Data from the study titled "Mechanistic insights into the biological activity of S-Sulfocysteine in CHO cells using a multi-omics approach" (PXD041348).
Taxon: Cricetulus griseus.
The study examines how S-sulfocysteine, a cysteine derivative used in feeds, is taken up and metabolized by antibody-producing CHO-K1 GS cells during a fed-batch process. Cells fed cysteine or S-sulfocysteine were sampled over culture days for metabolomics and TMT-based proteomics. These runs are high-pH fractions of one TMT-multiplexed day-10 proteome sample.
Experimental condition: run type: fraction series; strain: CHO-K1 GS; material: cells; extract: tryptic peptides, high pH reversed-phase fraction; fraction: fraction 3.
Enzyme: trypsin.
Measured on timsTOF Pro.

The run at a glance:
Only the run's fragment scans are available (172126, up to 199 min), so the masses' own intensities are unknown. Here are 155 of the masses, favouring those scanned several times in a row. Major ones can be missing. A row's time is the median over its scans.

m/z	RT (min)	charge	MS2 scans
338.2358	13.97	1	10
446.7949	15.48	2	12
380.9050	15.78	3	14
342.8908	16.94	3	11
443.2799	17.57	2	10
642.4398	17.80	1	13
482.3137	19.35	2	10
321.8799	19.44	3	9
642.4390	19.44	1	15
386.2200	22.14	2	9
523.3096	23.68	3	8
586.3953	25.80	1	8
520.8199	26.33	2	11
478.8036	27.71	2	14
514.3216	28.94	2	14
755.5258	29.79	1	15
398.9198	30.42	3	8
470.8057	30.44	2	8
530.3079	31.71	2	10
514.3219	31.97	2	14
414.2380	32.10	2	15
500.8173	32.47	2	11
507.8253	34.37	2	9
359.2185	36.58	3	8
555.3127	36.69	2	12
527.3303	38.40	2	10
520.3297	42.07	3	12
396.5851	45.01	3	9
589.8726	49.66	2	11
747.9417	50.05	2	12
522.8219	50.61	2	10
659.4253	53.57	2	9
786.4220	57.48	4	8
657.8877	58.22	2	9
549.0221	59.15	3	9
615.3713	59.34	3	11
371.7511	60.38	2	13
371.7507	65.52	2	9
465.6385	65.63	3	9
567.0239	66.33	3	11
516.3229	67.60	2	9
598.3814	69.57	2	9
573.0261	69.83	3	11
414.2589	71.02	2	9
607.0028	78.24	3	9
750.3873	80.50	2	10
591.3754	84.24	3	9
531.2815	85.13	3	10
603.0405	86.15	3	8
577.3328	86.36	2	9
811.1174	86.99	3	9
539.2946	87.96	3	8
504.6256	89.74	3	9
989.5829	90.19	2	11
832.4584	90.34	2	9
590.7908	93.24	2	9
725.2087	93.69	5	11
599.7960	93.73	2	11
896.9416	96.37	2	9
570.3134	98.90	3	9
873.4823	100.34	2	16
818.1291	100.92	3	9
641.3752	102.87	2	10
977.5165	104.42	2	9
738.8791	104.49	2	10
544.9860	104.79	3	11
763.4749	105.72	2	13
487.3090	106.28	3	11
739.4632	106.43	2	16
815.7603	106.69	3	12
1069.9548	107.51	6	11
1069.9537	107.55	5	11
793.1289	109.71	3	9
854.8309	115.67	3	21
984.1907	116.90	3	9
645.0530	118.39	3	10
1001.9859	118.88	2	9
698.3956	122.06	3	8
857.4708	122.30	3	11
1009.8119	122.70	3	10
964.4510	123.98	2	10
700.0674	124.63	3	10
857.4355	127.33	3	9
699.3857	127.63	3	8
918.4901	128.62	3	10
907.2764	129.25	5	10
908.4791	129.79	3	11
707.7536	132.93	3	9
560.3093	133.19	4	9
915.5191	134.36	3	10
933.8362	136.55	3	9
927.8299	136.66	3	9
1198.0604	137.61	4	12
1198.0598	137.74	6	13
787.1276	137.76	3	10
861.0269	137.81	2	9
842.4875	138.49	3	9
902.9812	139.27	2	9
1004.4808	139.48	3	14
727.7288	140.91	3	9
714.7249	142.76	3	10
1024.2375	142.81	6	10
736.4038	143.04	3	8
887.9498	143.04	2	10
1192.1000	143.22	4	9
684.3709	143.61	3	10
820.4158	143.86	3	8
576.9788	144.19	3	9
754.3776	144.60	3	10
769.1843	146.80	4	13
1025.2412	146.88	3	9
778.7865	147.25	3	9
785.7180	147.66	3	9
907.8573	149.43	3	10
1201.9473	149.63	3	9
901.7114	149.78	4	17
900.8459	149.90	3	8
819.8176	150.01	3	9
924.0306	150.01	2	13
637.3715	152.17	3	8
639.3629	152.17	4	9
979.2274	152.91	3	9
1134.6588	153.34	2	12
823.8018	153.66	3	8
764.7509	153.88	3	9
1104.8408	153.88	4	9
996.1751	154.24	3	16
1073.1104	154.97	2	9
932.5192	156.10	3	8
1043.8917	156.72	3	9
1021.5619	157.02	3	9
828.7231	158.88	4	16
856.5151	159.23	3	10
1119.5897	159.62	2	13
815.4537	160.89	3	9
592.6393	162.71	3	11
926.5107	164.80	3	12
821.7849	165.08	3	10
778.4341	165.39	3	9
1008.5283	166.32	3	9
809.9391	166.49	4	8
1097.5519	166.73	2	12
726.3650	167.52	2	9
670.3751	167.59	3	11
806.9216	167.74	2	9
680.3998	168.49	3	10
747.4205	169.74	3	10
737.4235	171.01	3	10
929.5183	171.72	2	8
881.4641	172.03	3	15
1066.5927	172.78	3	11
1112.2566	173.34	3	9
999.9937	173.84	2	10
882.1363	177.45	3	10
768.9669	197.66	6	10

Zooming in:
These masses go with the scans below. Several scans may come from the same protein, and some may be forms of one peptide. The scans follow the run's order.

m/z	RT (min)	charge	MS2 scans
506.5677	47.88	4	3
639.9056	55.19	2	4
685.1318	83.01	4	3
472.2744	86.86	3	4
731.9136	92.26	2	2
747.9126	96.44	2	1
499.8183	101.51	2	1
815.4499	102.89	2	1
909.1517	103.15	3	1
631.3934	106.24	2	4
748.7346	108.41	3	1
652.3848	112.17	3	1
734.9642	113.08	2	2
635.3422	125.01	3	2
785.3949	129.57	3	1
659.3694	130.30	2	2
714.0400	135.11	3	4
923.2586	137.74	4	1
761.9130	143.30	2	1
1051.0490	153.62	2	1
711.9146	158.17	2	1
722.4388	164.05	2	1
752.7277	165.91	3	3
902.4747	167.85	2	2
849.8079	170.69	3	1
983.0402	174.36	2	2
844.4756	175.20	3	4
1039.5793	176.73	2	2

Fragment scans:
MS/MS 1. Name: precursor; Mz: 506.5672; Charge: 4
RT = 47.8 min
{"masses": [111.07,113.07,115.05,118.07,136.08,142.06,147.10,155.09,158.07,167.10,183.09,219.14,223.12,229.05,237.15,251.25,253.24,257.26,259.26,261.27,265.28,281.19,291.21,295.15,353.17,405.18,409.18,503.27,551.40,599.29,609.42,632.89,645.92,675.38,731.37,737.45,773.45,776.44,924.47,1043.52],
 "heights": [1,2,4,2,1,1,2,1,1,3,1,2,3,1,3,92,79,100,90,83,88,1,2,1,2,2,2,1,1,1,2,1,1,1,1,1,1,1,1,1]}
Peak labels: none
Ranked matches: unidentified

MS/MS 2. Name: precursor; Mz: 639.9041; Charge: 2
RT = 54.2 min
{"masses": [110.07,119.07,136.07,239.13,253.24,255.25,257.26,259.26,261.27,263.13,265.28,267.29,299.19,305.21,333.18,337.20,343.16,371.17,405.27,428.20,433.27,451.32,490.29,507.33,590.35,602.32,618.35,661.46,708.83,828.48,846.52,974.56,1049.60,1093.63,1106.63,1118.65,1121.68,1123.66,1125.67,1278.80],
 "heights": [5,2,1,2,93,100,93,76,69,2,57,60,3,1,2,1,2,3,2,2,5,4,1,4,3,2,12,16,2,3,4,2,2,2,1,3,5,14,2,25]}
Peak labels: y1 = 451.32 | y6 = 846.52 | b1 = 433.27 | b2 = 490.29 | b6 = 828.48 | a1 = 405.27 | intact tag = 305.21
Ranked matches:
1. (tmtpro)-QGPAGLK(tmtpro)	favoured

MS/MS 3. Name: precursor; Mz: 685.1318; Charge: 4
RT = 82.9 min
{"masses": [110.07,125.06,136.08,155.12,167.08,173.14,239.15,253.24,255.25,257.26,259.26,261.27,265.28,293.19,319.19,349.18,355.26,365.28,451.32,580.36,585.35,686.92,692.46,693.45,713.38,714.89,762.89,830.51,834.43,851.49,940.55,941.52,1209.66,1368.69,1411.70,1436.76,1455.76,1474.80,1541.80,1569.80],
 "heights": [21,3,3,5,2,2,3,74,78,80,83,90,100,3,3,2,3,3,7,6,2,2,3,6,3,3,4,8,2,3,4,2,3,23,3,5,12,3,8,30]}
Peak labels: y1 = 451.32 | y2 = 580.36 | y3 = 693.45 | y4 = 830.51 | b9 = 1455.76 | b10 = 1569.80 | y5-18 = 940.55 | a10 = 1541.80 | Imm-H = 110.07
Ranked matches:
1. (tmtpro)-K(tmtpro)DEESGGGSNPLQHLEK(tmtpro)	probable

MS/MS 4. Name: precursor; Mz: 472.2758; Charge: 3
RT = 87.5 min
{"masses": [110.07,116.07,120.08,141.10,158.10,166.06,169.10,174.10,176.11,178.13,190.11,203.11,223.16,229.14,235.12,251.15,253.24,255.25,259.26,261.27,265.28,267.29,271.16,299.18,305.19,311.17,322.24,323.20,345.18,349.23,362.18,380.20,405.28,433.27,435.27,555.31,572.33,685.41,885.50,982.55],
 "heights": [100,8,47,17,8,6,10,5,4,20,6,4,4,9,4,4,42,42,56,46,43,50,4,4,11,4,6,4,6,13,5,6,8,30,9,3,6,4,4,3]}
Peak labels: y3 = 435.27 | y4 = 572.33 | y5 = 685.41 | y7 = 885.50 | y8 = 982.55 | b1 = 433.27 | y4-17 = 555.31 | a1 = 405.28 | Imm-H = 110.07 | Imm-F = 120.08
Ranked matches:
1. (tmtpro)-QPAELHLFR	secure

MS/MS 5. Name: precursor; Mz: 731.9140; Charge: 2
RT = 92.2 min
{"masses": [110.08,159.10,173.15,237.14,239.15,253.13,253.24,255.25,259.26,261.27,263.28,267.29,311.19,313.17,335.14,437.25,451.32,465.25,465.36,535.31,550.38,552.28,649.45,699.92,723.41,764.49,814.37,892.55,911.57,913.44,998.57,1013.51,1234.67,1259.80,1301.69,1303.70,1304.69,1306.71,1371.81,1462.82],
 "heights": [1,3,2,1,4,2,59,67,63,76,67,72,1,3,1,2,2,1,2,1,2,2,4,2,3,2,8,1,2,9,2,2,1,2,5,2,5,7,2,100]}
Peak labels: y1 = 451.32 | y2 = 550.38 | y3 = 649.45 | y4 = 764.49 | y6 = 998.57 | b1 = 465.25 | b2 = 552.28 | b4 = 814.37 | b5 = 913.44 | a1 = 437.25 | p-17^2+ = 723.41 | p = 1462.82
Ranked matches:
1. (tmtpro)-C(cam)SFDVVK(tmtpro)	probable

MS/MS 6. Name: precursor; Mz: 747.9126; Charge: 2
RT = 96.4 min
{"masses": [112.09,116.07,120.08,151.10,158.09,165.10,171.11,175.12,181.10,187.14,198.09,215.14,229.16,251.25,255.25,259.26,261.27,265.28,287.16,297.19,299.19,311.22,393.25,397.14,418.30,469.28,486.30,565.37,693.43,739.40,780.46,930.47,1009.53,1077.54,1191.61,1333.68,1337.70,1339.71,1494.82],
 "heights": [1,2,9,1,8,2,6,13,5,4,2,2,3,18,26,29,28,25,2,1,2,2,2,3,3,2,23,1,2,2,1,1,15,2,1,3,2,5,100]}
Peak labels: y1 = 175.12 | y4 = 486.30 | y8 = 930.47 | y9 = 1077.54 | b1 = 418.30 | b2 = 565.37 | b3 = 693.43 | b4 = 780.46 | b6 = 1009.53 | y1-17 = 158.09 | y4-17 = 469.28 | p-17^2+ = 739.40 | p = 1494.82 | Imm-F = 120.08
Ranked matches:
1. (tmtpro)-LFQSNDPTLR	secure

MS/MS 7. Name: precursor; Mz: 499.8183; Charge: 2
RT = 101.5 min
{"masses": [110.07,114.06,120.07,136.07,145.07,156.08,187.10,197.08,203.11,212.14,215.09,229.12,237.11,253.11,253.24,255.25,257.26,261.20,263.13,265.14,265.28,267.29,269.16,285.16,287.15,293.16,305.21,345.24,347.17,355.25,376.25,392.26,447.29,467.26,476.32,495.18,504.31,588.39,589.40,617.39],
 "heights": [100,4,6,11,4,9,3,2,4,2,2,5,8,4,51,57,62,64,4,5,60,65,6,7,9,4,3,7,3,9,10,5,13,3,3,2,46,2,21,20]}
Peak labels: y2 = 269.16 | b1 = 376.25 | b2 = 447.29 | b3 = 504.31 | b4 = 617.39 | a3 = 476.32 | a4 = 589.40 | Imm-H = 110.07 | intact tag = 305.21
Ranked matches:
1. (tmtpro)-AAGIIHL	probable

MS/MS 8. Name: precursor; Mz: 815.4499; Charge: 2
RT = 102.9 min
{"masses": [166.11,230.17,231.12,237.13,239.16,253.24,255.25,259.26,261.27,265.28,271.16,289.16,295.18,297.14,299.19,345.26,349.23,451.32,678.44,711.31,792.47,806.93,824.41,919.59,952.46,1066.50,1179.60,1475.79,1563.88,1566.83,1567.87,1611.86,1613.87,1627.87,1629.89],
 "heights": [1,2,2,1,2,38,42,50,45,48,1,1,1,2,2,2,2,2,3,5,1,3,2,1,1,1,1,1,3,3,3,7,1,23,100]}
Peak labels: y1 = 451.32 | y3 = 678.44 | y5 = 919.59 | b3 = 711.31 | b4 = 824.41 | b5 = 952.46 | b6 = 1066.50 | b7 = 1179.60 | p-17^2+ = 806.93 | p = 1629.89
Ranked matches:
1. (tmtpro)-C(cam)MDLQNLK(tmtpro)	uncertain

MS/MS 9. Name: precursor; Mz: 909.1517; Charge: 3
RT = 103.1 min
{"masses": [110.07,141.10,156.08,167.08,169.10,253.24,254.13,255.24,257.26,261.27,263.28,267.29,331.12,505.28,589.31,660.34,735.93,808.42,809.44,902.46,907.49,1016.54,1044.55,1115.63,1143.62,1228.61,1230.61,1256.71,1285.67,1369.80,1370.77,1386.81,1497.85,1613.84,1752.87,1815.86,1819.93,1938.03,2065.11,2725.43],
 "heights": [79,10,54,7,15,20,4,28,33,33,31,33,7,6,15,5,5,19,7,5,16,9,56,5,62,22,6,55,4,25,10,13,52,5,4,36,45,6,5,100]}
Peak labels: none
Ranked matches: unidentified

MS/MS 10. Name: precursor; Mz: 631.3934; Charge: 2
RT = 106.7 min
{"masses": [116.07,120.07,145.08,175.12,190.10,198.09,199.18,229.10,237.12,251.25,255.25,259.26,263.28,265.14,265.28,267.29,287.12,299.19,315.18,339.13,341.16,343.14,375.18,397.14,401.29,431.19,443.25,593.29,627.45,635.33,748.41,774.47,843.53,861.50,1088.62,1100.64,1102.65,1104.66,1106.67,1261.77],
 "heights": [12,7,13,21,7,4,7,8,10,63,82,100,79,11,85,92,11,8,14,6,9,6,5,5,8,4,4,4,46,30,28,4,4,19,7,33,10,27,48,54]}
Peak labels: y1 = 175.12 | y3 = 401.29 | y5 = 627.45 | y7 = 843.53 | b3 = 635.33 | b4 = 748.41 | b5 = 861.50 | p = 1261.77
Ranked matches:
1. (tmtpro)-NTDLIILR	probable

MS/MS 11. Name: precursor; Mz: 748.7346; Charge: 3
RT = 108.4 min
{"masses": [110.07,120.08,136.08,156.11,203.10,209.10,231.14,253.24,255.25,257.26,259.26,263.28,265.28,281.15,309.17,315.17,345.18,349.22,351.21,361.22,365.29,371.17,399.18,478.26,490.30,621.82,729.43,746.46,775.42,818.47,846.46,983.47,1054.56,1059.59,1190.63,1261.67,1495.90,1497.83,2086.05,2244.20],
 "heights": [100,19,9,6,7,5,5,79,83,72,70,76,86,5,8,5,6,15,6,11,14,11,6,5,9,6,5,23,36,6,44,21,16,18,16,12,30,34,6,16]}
Peak labels: y6 = 746.46 | y9 = 1059.59 | y10 = 1190.63 | y11 = 1261.67 | b2 = 490.30 | b5 = 775.42 | b6 = 846.46 | b8 = 1054.56 | b10^2+ = 621.82 | y6-17 = 729.43 | a6 = 818.47 | Imm-H = 110.07 | Imm-F = 120.08
Ranked matches:
1. (tmtpro)-ANIGDAHAMGQQPITFLR	probable

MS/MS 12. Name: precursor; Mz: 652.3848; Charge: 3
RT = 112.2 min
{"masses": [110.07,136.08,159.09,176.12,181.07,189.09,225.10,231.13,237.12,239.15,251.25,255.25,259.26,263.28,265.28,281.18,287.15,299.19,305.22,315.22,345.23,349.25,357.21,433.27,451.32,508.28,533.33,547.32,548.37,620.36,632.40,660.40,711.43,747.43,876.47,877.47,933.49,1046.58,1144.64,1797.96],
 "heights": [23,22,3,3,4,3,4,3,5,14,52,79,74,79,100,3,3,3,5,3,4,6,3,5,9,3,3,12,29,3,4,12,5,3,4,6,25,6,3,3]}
Peak labels: y1 = 451.32 | y2 = 548.37 | y3 = 711.43 | b1 = 433.27 | b2 = 547.32 | b3 = 660.40 | b4 = 747.43 | b5 = 876.47 | b6 = 933.49 | b7 = 1046.58 | a3 = 632.40 | Imm-Y = 136.08
Ranked matches:
1. (tmtpro)-QNISEGLVVYPK(tmtpro)	secure

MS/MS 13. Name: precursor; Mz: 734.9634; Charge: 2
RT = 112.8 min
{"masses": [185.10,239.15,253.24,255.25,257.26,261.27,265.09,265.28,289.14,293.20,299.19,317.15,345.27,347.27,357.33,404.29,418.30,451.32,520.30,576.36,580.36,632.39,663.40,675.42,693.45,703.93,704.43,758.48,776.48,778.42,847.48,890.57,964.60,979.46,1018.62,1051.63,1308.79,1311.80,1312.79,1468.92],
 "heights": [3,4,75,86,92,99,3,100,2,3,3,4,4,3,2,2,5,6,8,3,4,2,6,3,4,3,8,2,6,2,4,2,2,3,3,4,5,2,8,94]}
Peak labels: y1 = 451.32 | y2 = 580.36 | y3 = 693.45 | y6 = 964.60 | y7 = 1051.63 | b1 = 418.30 | b3 = 576.36 | b4 = 663.40 | b5 = 776.48 | b7 = 1018.62 | b5-18 = 758.48 | p = 1468.92
Ranked matches:
1. (tmtpro)-LSASILEK(tmtpro)	probable

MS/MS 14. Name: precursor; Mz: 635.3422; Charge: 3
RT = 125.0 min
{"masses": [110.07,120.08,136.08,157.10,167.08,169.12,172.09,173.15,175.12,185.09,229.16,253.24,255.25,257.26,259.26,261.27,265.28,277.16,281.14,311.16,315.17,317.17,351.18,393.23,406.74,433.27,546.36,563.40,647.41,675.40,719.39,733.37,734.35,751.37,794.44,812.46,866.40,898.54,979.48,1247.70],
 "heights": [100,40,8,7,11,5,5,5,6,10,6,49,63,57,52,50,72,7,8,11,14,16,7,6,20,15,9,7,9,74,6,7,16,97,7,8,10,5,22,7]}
Peak labels: y7 = 751.37 | y8 = 866.40 | y9 = 979.48 | b1 = 433.27 | b2 = 546.36 | b3 = 675.40 | b4 = 812.46 | b4^2+ = 406.74 | y7-18 = 733.37 | y7-17 = 734.35 | b4-18 = 794.44 | a3 = 647.41 | internal PS-28 = 157.10 | internal PS-18 = 167.08 | internal PS = 185.09 | Imm-H = 110.07 | Imm-F = 120.08
Ranked matches:
1. (tmtpro)-QLEHLLDPSSFTGR	secure

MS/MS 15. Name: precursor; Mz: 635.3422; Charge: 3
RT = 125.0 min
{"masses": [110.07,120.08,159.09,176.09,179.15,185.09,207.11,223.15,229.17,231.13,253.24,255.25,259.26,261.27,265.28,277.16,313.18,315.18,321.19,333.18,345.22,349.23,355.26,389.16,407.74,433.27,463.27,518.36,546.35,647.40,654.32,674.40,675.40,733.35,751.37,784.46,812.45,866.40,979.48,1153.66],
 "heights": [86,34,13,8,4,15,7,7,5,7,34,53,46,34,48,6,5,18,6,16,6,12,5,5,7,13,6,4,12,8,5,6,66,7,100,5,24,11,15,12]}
The same precursor as scan 14 and at about the same time. Recurring here: scan 14's b1, b2, b3, b4, y7, y8 and y9.
Peak labels: y3 = 333.18 | y6 = 654.32 | y7 = 751.37 | y8 = 866.40 | y9 = 979.48 | b1 = 433.27 | b2 = 546.35 | b3 = 675.40 | b4 = 812.45 | b5^2+ = 463.27 | b7 = 1153.66 | y3-18 = 315.18 | y7-18 = 733.35 | a2 = 518.36 | a3 = 647.40 | a4 = 784.46 | internal PS = 185.09 | Imm-H = 110.07 | Imm-F = 120.08
Ranked matches:
1. (tmtpro)-QLEHLLDPSSFTGR	secure

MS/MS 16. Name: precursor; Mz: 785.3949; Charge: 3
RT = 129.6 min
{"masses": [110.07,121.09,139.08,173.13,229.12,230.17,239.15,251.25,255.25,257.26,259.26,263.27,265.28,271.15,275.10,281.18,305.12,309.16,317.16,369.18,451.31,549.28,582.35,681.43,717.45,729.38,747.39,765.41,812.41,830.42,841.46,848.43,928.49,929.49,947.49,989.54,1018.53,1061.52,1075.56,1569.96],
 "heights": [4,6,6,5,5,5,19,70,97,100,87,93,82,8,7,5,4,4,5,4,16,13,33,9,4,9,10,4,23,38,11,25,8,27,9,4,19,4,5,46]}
Peak labels: y1 = 451.31 | y2 = 582.35 | y3 = 681.43 | y4 = 841.46 | y5 = 928.49 | y6 = 1075.56 | b2 = 549.28 | b4 = 747.39 | b5 = 848.43 | b6 = 947.49 | b7 = 1018.53 | b4-18 = 729.38 | b5-18 = 830.42 | b6-18 = 929.49
Ranked matches:
1. (tmtpro)-EDPTTVAC(cam)TFSC(cam)VMK(tmtpro)	secure

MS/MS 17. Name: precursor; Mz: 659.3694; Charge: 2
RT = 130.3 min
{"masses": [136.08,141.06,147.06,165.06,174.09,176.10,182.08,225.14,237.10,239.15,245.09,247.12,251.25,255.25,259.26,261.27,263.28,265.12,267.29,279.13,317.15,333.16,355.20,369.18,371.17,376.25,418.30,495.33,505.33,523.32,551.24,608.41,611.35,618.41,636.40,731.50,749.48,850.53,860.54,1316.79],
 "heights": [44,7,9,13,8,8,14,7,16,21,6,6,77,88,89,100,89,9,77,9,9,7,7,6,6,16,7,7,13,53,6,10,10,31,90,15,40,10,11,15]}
Peak labels: b1 = 376.25 | b2 = 523.32 | b3 = 636.40 | b4 = 749.48 | b5 = 850.53 | y2-18 = 265.12 | y5-18 = 551.24 | a2 = 495.33 | a3 = 608.41 | Imm-Y = 136.08
Ranked matches:
1. (tmtpro)-AFIITGQTY	secure

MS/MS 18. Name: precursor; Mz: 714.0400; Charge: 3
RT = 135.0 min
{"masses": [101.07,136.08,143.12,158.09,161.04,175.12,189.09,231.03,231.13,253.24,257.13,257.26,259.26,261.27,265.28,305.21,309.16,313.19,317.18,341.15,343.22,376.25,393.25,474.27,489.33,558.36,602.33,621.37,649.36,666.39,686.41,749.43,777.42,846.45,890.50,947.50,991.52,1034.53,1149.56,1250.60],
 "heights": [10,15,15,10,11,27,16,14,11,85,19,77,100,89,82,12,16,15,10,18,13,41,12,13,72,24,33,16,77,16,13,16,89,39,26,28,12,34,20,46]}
Peak labels: y1 = 175.12 | y4 = 474.27 | y5 = 602.33 | y7 = 846.45 | y8 = 947.50 | y9 = 1034.53 | y10 = 1149.56 | y11 = 1250.60 | b1 = 376.25 | b2 = 489.33 | b3 = 649.36 | b4 = 777.42 | b5 = 890.50 | y1-17 = 158.09 | a3 = 621.37 | a4 = 749.43 | Imm-Q = 101.07 | intact tag = 305.21
Ranked matches:
1. (tmtpro)-ALC(cam)QITDSTMLQAVER	secure

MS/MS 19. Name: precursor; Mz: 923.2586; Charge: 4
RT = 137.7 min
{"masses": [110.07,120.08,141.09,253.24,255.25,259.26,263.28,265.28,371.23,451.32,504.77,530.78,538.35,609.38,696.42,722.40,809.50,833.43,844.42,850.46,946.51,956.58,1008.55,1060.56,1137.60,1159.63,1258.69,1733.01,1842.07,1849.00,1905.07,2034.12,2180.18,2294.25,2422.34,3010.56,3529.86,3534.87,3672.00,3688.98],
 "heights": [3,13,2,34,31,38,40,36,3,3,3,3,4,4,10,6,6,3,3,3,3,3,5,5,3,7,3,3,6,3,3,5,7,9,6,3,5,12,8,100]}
Peak labels: y1 = 451.32 | y9 = 1733.01 | y11 = 1905.07 | y12 = 2034.12 | y14 = 2294.25 | y15 = 2422.34 | b5 = 722.40 | b6 = 850.46 | y12-18^2+ = 1008.55 | b6-17 = 833.43 | Imm-F = 120.08
Ranked matches:
1. (tmtpro)-GTTGTQASFLQLFEGDHQK(tmtpro)VEQLDK(tmtpro)	probable

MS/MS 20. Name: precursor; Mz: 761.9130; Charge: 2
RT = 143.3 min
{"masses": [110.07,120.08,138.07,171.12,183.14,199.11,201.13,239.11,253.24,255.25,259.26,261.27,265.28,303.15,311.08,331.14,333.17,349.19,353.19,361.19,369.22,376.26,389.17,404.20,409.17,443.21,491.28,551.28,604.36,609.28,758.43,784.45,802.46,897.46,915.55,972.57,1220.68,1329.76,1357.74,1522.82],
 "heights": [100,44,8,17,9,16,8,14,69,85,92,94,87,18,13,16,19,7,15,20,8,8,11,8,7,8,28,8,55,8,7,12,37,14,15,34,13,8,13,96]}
Peak labels: y2 = 303.15 | y3 = 404.20 | y6^2+ = 361.19 | b1 = 376.26 | b2 = 491.28 | b3 = 604.36 | b5 = 802.46 | b6 = 915.55 | b7 = 972.57 | b9 = 1220.68 | b10 = 1357.74 | b5-18 = 784.45 | a10 = 1329.76 | p = 1522.82 | Imm-H = 110.07 | Imm-F = 120.08
Ranked matches:
1. (tmtpro)-ADLPTLGFTHF	secure

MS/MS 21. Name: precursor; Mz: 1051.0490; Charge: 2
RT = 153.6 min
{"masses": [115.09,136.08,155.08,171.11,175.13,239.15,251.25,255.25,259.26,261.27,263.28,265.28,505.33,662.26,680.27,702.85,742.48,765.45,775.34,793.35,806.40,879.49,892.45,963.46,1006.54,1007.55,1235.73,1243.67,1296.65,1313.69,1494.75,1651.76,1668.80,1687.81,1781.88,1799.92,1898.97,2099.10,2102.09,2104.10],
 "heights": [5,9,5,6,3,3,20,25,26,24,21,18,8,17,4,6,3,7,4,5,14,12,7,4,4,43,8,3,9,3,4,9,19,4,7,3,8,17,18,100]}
Peak labels: b2 = 505.33 | b4 = 765.45 | b5 = 879.49 | b6 = 1007.55 | b13 = 1799.92 | b14 = 1898.97 | b12-18 = 1668.80 | b13-18 = 1781.88 | internal PGTC(cam)YT = 680.27 | Imm-Y = 136.08
Ranked matches:
1. (tmtpro)-SLPYNQPGTC(cam)YTLVAL	probable

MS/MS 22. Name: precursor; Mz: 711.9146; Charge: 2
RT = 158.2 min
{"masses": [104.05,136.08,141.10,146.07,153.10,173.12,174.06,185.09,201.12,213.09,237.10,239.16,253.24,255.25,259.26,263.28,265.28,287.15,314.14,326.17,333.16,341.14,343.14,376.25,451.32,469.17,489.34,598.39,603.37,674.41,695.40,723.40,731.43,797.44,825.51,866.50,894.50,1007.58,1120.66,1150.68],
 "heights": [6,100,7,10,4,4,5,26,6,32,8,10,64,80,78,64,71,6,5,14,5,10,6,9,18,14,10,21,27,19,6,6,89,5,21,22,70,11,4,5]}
Peak labels: b1 = 376.25 | b2 = 489.34 | b3 = 603.37 | b4 = 674.41 | b5 = 731.43 | b6 = 894.50 | b7 = 1007.58 | b8 = 1120.66 | a6 = 866.50 | Imm-Y = 136.08
Ranked matches:
1. (tmtpro)-ALNAGYILNGL	secure

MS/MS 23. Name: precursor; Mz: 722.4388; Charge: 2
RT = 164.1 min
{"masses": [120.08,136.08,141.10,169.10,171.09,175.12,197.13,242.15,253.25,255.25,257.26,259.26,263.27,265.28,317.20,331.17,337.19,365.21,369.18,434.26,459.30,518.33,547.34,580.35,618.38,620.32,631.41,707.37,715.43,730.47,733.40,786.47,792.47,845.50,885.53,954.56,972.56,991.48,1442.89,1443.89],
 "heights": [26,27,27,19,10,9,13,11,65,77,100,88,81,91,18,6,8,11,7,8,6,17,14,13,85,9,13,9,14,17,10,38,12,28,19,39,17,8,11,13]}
Peak labels: b1 = 434.26 | b2 = 547.34 | b3 = 618.38 | b4 = 715.43 | b5 = 786.47 | b6 = 885.53 | b7 = 972.56 | y2-18 = 242.15 | b7-18 = 954.56
Ranked matches:
1. (tmtpro)-ELAPAVSVLQL	secure

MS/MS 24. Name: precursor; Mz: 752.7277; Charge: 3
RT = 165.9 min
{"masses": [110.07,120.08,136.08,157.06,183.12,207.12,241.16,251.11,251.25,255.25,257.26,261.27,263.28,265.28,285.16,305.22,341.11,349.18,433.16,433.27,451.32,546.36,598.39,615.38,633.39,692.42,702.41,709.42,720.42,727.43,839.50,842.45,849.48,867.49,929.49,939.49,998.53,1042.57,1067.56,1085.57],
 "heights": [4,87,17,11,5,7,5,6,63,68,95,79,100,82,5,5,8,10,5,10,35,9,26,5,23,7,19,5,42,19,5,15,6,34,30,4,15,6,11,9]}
Peak labels: y1 = 451.32 | y2 = 598.39 | y3 = 727.43 | y4 = 842.45 | y5 = 929.49 | y6 = 1042.57 | b1 = 433.27 | b2 = 546.36 | b3 = 633.39 | b4 = 720.42 | b5 = 867.49 | b6 = 998.53 | b7 = 1085.57 | y3-18 = 709.42 | b3-18 = 615.38 | b4-18 = 702.41 | b5-18 = 849.48 | b7-18 = 1067.56 | a4 = 692.42 | a5 = 839.50 | Imm-F = 120.08 | intact tag = 305.22
Ranked matches:
1. (tmtpro)-QISSFMSEISDEFK(tmtpro)	secure

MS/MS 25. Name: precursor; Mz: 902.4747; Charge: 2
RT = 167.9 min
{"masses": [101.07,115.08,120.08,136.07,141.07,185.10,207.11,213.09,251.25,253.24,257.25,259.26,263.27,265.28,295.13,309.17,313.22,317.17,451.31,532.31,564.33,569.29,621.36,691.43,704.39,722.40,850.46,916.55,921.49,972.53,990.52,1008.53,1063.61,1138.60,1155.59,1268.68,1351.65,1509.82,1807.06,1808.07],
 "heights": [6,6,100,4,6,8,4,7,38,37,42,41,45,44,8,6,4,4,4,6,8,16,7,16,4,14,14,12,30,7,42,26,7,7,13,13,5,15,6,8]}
Peak labels: y2 = 295.13 | b3 = 564.33 | b4 = 621.36 | b5 = 722.40 | b6 = 850.46 | b7 = 921.49 | b8 = 1008.53 | b9 = 1155.59 | b10 = 1268.68 | b12 = 1509.82 | b5-18 = 704.39 | b8-18 = 990.52 | Imm-Q = 101.07 | Imm-F = 120.08
Ranked matches:
1. (tmtpro)-GTTGTQASFLQLFE	secure

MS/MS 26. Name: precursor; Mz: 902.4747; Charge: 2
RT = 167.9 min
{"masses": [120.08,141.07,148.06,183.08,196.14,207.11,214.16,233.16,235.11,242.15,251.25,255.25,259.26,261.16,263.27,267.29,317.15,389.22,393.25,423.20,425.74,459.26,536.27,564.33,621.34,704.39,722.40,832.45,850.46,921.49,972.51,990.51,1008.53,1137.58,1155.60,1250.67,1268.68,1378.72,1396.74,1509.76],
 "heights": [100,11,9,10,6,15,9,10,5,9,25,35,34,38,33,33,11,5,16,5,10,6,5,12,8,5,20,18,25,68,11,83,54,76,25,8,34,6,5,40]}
Same precursor as scan 25 and at about the same time. Shared peaks include that scan's b3, b4, b5, b6, b7, b8, b9 and b10.
Peak labels: y1 = 148.06 | y4 = 536.27 | b3 = 564.33 | b4 = 621.34 | b5 = 722.40 | b6 = 850.46 | b7 = 921.49 | b8 = 1008.53 | b9 = 1155.60 | b10 = 1268.68 | b11 = 1396.74 | b5-18 = 704.39 | b6-18 = 832.45 | b8-18 = 990.51 | b9-18 = 1137.58 | b10-18 = 1250.67 | b11-18 = 1378.72 | internal FL-28 = 233.16 | internal FL = 261.16 | internal FLQ = 389.22 | Imm-F = 120.08
Ranked matches:
1. (tmtpro)-GTTGTQASFLQLFE	secure

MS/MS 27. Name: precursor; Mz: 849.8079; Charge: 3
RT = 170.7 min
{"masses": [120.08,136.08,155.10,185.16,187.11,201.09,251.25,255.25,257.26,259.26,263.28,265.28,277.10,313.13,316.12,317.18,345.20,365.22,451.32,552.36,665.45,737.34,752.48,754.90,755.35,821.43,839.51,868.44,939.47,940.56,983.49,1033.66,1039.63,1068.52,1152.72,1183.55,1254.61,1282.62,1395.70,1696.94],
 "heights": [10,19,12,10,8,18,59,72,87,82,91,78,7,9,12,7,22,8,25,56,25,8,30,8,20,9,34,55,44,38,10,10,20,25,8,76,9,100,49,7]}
Peak labels: y1 = 451.32 | y2 = 552.36 | y3 = 665.45 | y4 = 752.48 | y5 = 839.51 | y6 = 940.56 | y7 = 1039.63 | y8 = 1152.72 | b4 = 755.35 | b5 = 868.44 | b6 = 939.47 | b7 = 1068.52 | b8 = 1183.55 | b9 = 1282.62 | b10 = 1395.70 | b4-18 = 737.34 | a9 = 1254.61 | internal AED = 316.12
Ranked matches:
1. (tmtpro)-EM(ox)SSIAEDVIIVTSSLTK(tmtpro)	secure

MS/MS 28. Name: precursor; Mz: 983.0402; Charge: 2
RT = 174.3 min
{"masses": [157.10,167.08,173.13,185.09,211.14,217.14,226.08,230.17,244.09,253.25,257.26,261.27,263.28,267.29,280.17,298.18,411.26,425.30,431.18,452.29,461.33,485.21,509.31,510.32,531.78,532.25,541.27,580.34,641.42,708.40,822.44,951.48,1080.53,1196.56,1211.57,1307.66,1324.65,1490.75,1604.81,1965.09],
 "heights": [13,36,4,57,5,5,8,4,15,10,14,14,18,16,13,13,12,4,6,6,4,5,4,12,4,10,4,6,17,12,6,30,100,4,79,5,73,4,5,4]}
Peak labels: y6 = 641.42 | b1 = 452.29 | b2 = 509.31 | b3 = 580.34 | b4 = 708.40 | b5 = 822.44 | b6 = 951.48 | b7 = 1080.53 | b8 = 1211.57 | b9 = 1324.65 | b12-17 = 1604.81 | internal LP = 211.14 | internal NE-18 = 226.08 | internal NE = 244.09 | internal LPS-18 = 280.17 | internal LPS = 298.18 | internal LPSI = 411.26 | internal PSILV = 510.32
Ranked matches:
1. (tmtpro)-FGAQNEEMLPSILVL	secure

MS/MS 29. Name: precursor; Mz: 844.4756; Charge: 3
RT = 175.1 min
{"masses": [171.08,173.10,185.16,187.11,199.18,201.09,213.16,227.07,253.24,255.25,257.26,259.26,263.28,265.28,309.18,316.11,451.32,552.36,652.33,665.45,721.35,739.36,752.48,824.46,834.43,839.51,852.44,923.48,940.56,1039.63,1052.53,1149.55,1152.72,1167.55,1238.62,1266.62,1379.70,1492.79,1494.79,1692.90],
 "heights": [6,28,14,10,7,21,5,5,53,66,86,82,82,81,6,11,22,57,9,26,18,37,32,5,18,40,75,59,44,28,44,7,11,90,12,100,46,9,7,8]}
Against scan 27, this peptide measures about 16.00 Da lighter. The peaks in common include scan 27's y1, y2, y3, y4, y5, y6, y7 and y8. Shifted by that mass: that scan's b4 to 739.36, b5 to 852.44, b6 to 923.48, b7 to 1052.53, b8 to 1167.55.
Peak labels: y1 = 451.32 | y2 = 552.36 | y3 = 665.45 | y4 = 752.48 | y5 = 839.51 | y6 = 940.56 | y7 = 1039.63 | y8 = 1152.72 | b3 = 652.33 | b4 = 739.36 | b5 = 852.44 | b6 = 923.48 | b7 = 1052.53 | b8 = 1167.55 | b9 = 1266.62 | b10 = 1379.70 | b11 = 1492.79 | b13 = 1692.90 | b4-18 = 721.35 | b5-18 = 834.43 | b8-18 = 1149.55 | a9 = 1238.62 | internal VI = 213.16 | internal AED = 316.11
Ranked matches:
1. (tmtpro)-EMSSIAEDVIIVTSSLTK(tmtpro)	secure

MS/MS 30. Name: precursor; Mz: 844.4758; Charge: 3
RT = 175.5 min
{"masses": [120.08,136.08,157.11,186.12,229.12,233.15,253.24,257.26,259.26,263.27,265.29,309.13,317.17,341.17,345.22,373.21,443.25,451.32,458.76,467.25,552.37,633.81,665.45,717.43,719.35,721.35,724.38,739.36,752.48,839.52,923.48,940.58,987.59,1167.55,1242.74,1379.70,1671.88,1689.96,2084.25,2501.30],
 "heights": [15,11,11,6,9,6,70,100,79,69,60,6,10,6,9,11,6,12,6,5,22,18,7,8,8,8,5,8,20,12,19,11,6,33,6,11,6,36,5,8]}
Same precursor as scan 29 and at about the same time. The peaks in common include scan 29's b8, b10, y1, y2, y3, y4, y5 and y6.
Peak labels: y1 = 451.32 | y2 = 552.37 | y3 = 665.45 | y4 = 752.48 | y5 = 839.52 | y6 = 940.58 | b4 = 739.36 | b6 = 923.48 | b8 = 1167.55 | b10 = 1379.70 | b4-18 = 721.35
Ranked matches:
1. (tmtpro)-EMSSIAEDVIIVTSSLTK(tmtpro)	secure

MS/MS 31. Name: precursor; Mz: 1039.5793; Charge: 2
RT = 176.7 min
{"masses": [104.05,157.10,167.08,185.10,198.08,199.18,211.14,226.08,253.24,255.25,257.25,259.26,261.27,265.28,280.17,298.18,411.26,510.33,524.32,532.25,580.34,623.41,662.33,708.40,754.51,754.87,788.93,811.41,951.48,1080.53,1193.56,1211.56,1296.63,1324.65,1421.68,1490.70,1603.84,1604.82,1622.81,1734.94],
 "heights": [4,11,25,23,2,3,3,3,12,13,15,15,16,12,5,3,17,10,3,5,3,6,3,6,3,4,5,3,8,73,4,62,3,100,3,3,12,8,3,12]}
Against scan 28, the neutral mass is about 113.08 Da heavier. Recurring here: that scan's b3, b4, b6, b7, b8 and b9. Moved by the same mass: that scan's y6 to 754.51 (y7 here).
Peak labels: y7 = 754.51 | b3 = 580.34 | b4 = 708.40 | b6 = 951.48 | b7 = 1080.53 | b8 = 1211.56 | b9 = 1324.65 | b8-18 = 1193.56 | internal LP = 211.14 | internal LPSI = 411.26 | internal PSILV = 510.33 | internal PSILVL = 623.41 | Imm-M = 104.05
Ranked matches:
1. (tmtpro)-FGAQNEEMLPSILVLL	secure

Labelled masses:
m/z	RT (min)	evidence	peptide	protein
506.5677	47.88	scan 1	unlabelled	-
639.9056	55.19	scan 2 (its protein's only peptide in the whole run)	(tmtpro)-QGPAGLK(tmtpro) (uncertain)	Lzts3, if the peptide is right (rests on one peptide)
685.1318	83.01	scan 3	(tmtpro)-K(tmtpro)DEESGGGSNPLQHLEK(tmtpro)	Copg1
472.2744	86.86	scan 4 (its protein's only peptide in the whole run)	(tmtpro)-QPAELHLFR	PLA2G6 (rests on one peptide)
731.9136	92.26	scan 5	(tmtpro)-C(cam)SFDVVK(tmtpro)	Copg1
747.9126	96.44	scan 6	(tmtpro)-LFQSNDPTLR	Copg1
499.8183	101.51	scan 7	(tmtpro)-AAGIIHL	ADSL
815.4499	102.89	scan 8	(tmtpro)-C(cam)MDLQNLK(tmtpro) (uncertain)	ADSL, if the peptide is right
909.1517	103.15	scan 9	unlabelled	-
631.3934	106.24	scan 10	(tmtpro)-NTDLIILR	ADSL
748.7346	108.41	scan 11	(tmtpro)-ANIGDAHAMGQQPITFLR	Gpt2
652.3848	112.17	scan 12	(tmtpro)-QNISEGLVVYPK(tmtpro)	ADSL
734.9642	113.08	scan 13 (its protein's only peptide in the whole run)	(tmtpro)-LSASILEK(tmtpro)	Eef1akmt2 (rests on one peptide)
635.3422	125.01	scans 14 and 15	(tmtpro)-QLEHLLDPSSFTGR	ADSL
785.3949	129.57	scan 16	(tmtpro)-EDPTTVAC(cam)TFSC(cam)VMK(tmtpro)	Copg1
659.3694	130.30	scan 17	(tmtpro)-AFIITGQTY	ADSL
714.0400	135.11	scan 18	(tmtpro)-ALC(cam)QITDSTMLQAVER	Copg1
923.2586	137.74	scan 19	(tmtpro)-GTTGTQASFLQLFEGDHQK(tmtpro)VEQLDK(tmtpro)	ADSL
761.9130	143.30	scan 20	(tmtpro)-ADLPTLGFTHF	ADSL
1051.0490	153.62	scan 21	(tmtpro)-SLPYNQPGTC(cam)YTLVAL	Copg1
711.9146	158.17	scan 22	(tmtpro)-ALNAGYILNGL	Copg1
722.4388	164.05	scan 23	(tmtpro)-ELAPAVSVLQL	Copg1
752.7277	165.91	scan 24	(tmtpro)-QISSFMSEISDEFK(tmtpro)	Copg1
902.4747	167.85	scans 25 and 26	(tmtpro)-GTTGTQASFLQLFE	ADSL
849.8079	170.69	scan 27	(tmtpro)-EM(ox)SSIAEDVIIVTSSLTK(tmtpro)	Copg1
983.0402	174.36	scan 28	(tmtpro)-FGAQNEEMLPSILVL	Copg1
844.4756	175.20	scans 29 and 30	(tmtpro)-EMSSIAEDVIIVTSSLTK(tmtpro)	Copg1
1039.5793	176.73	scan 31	(tmtpro)-FGAQNEEMLPSILVLL	Copg1

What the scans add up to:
- Scans 3, 5, 6, 16, 18, 21, 22, 23, 24, 27, 28, 29, 30 and 31: 12 peptides of Coatomer subunit gamma (Copg1, G3HID3). These scans cover residues 8-24, 76-85, 94-111, 127-142, 169-175, 284-294, 363-376, 498-513, 541-551, 697-712 and 715-729 of its 874 residues.
- Scans 7, 10, 12, 14, 15, 17, 19, 20, 25 and 26: 8 peptides of Adenylosuccinate lyase (ADSL, D0UZH8). These scans cover residues 102-108, 118-125, 150-160, 200-224, 235-243, 356-367 and 439-452 of its 484 residues. Scan 8 may belong here too.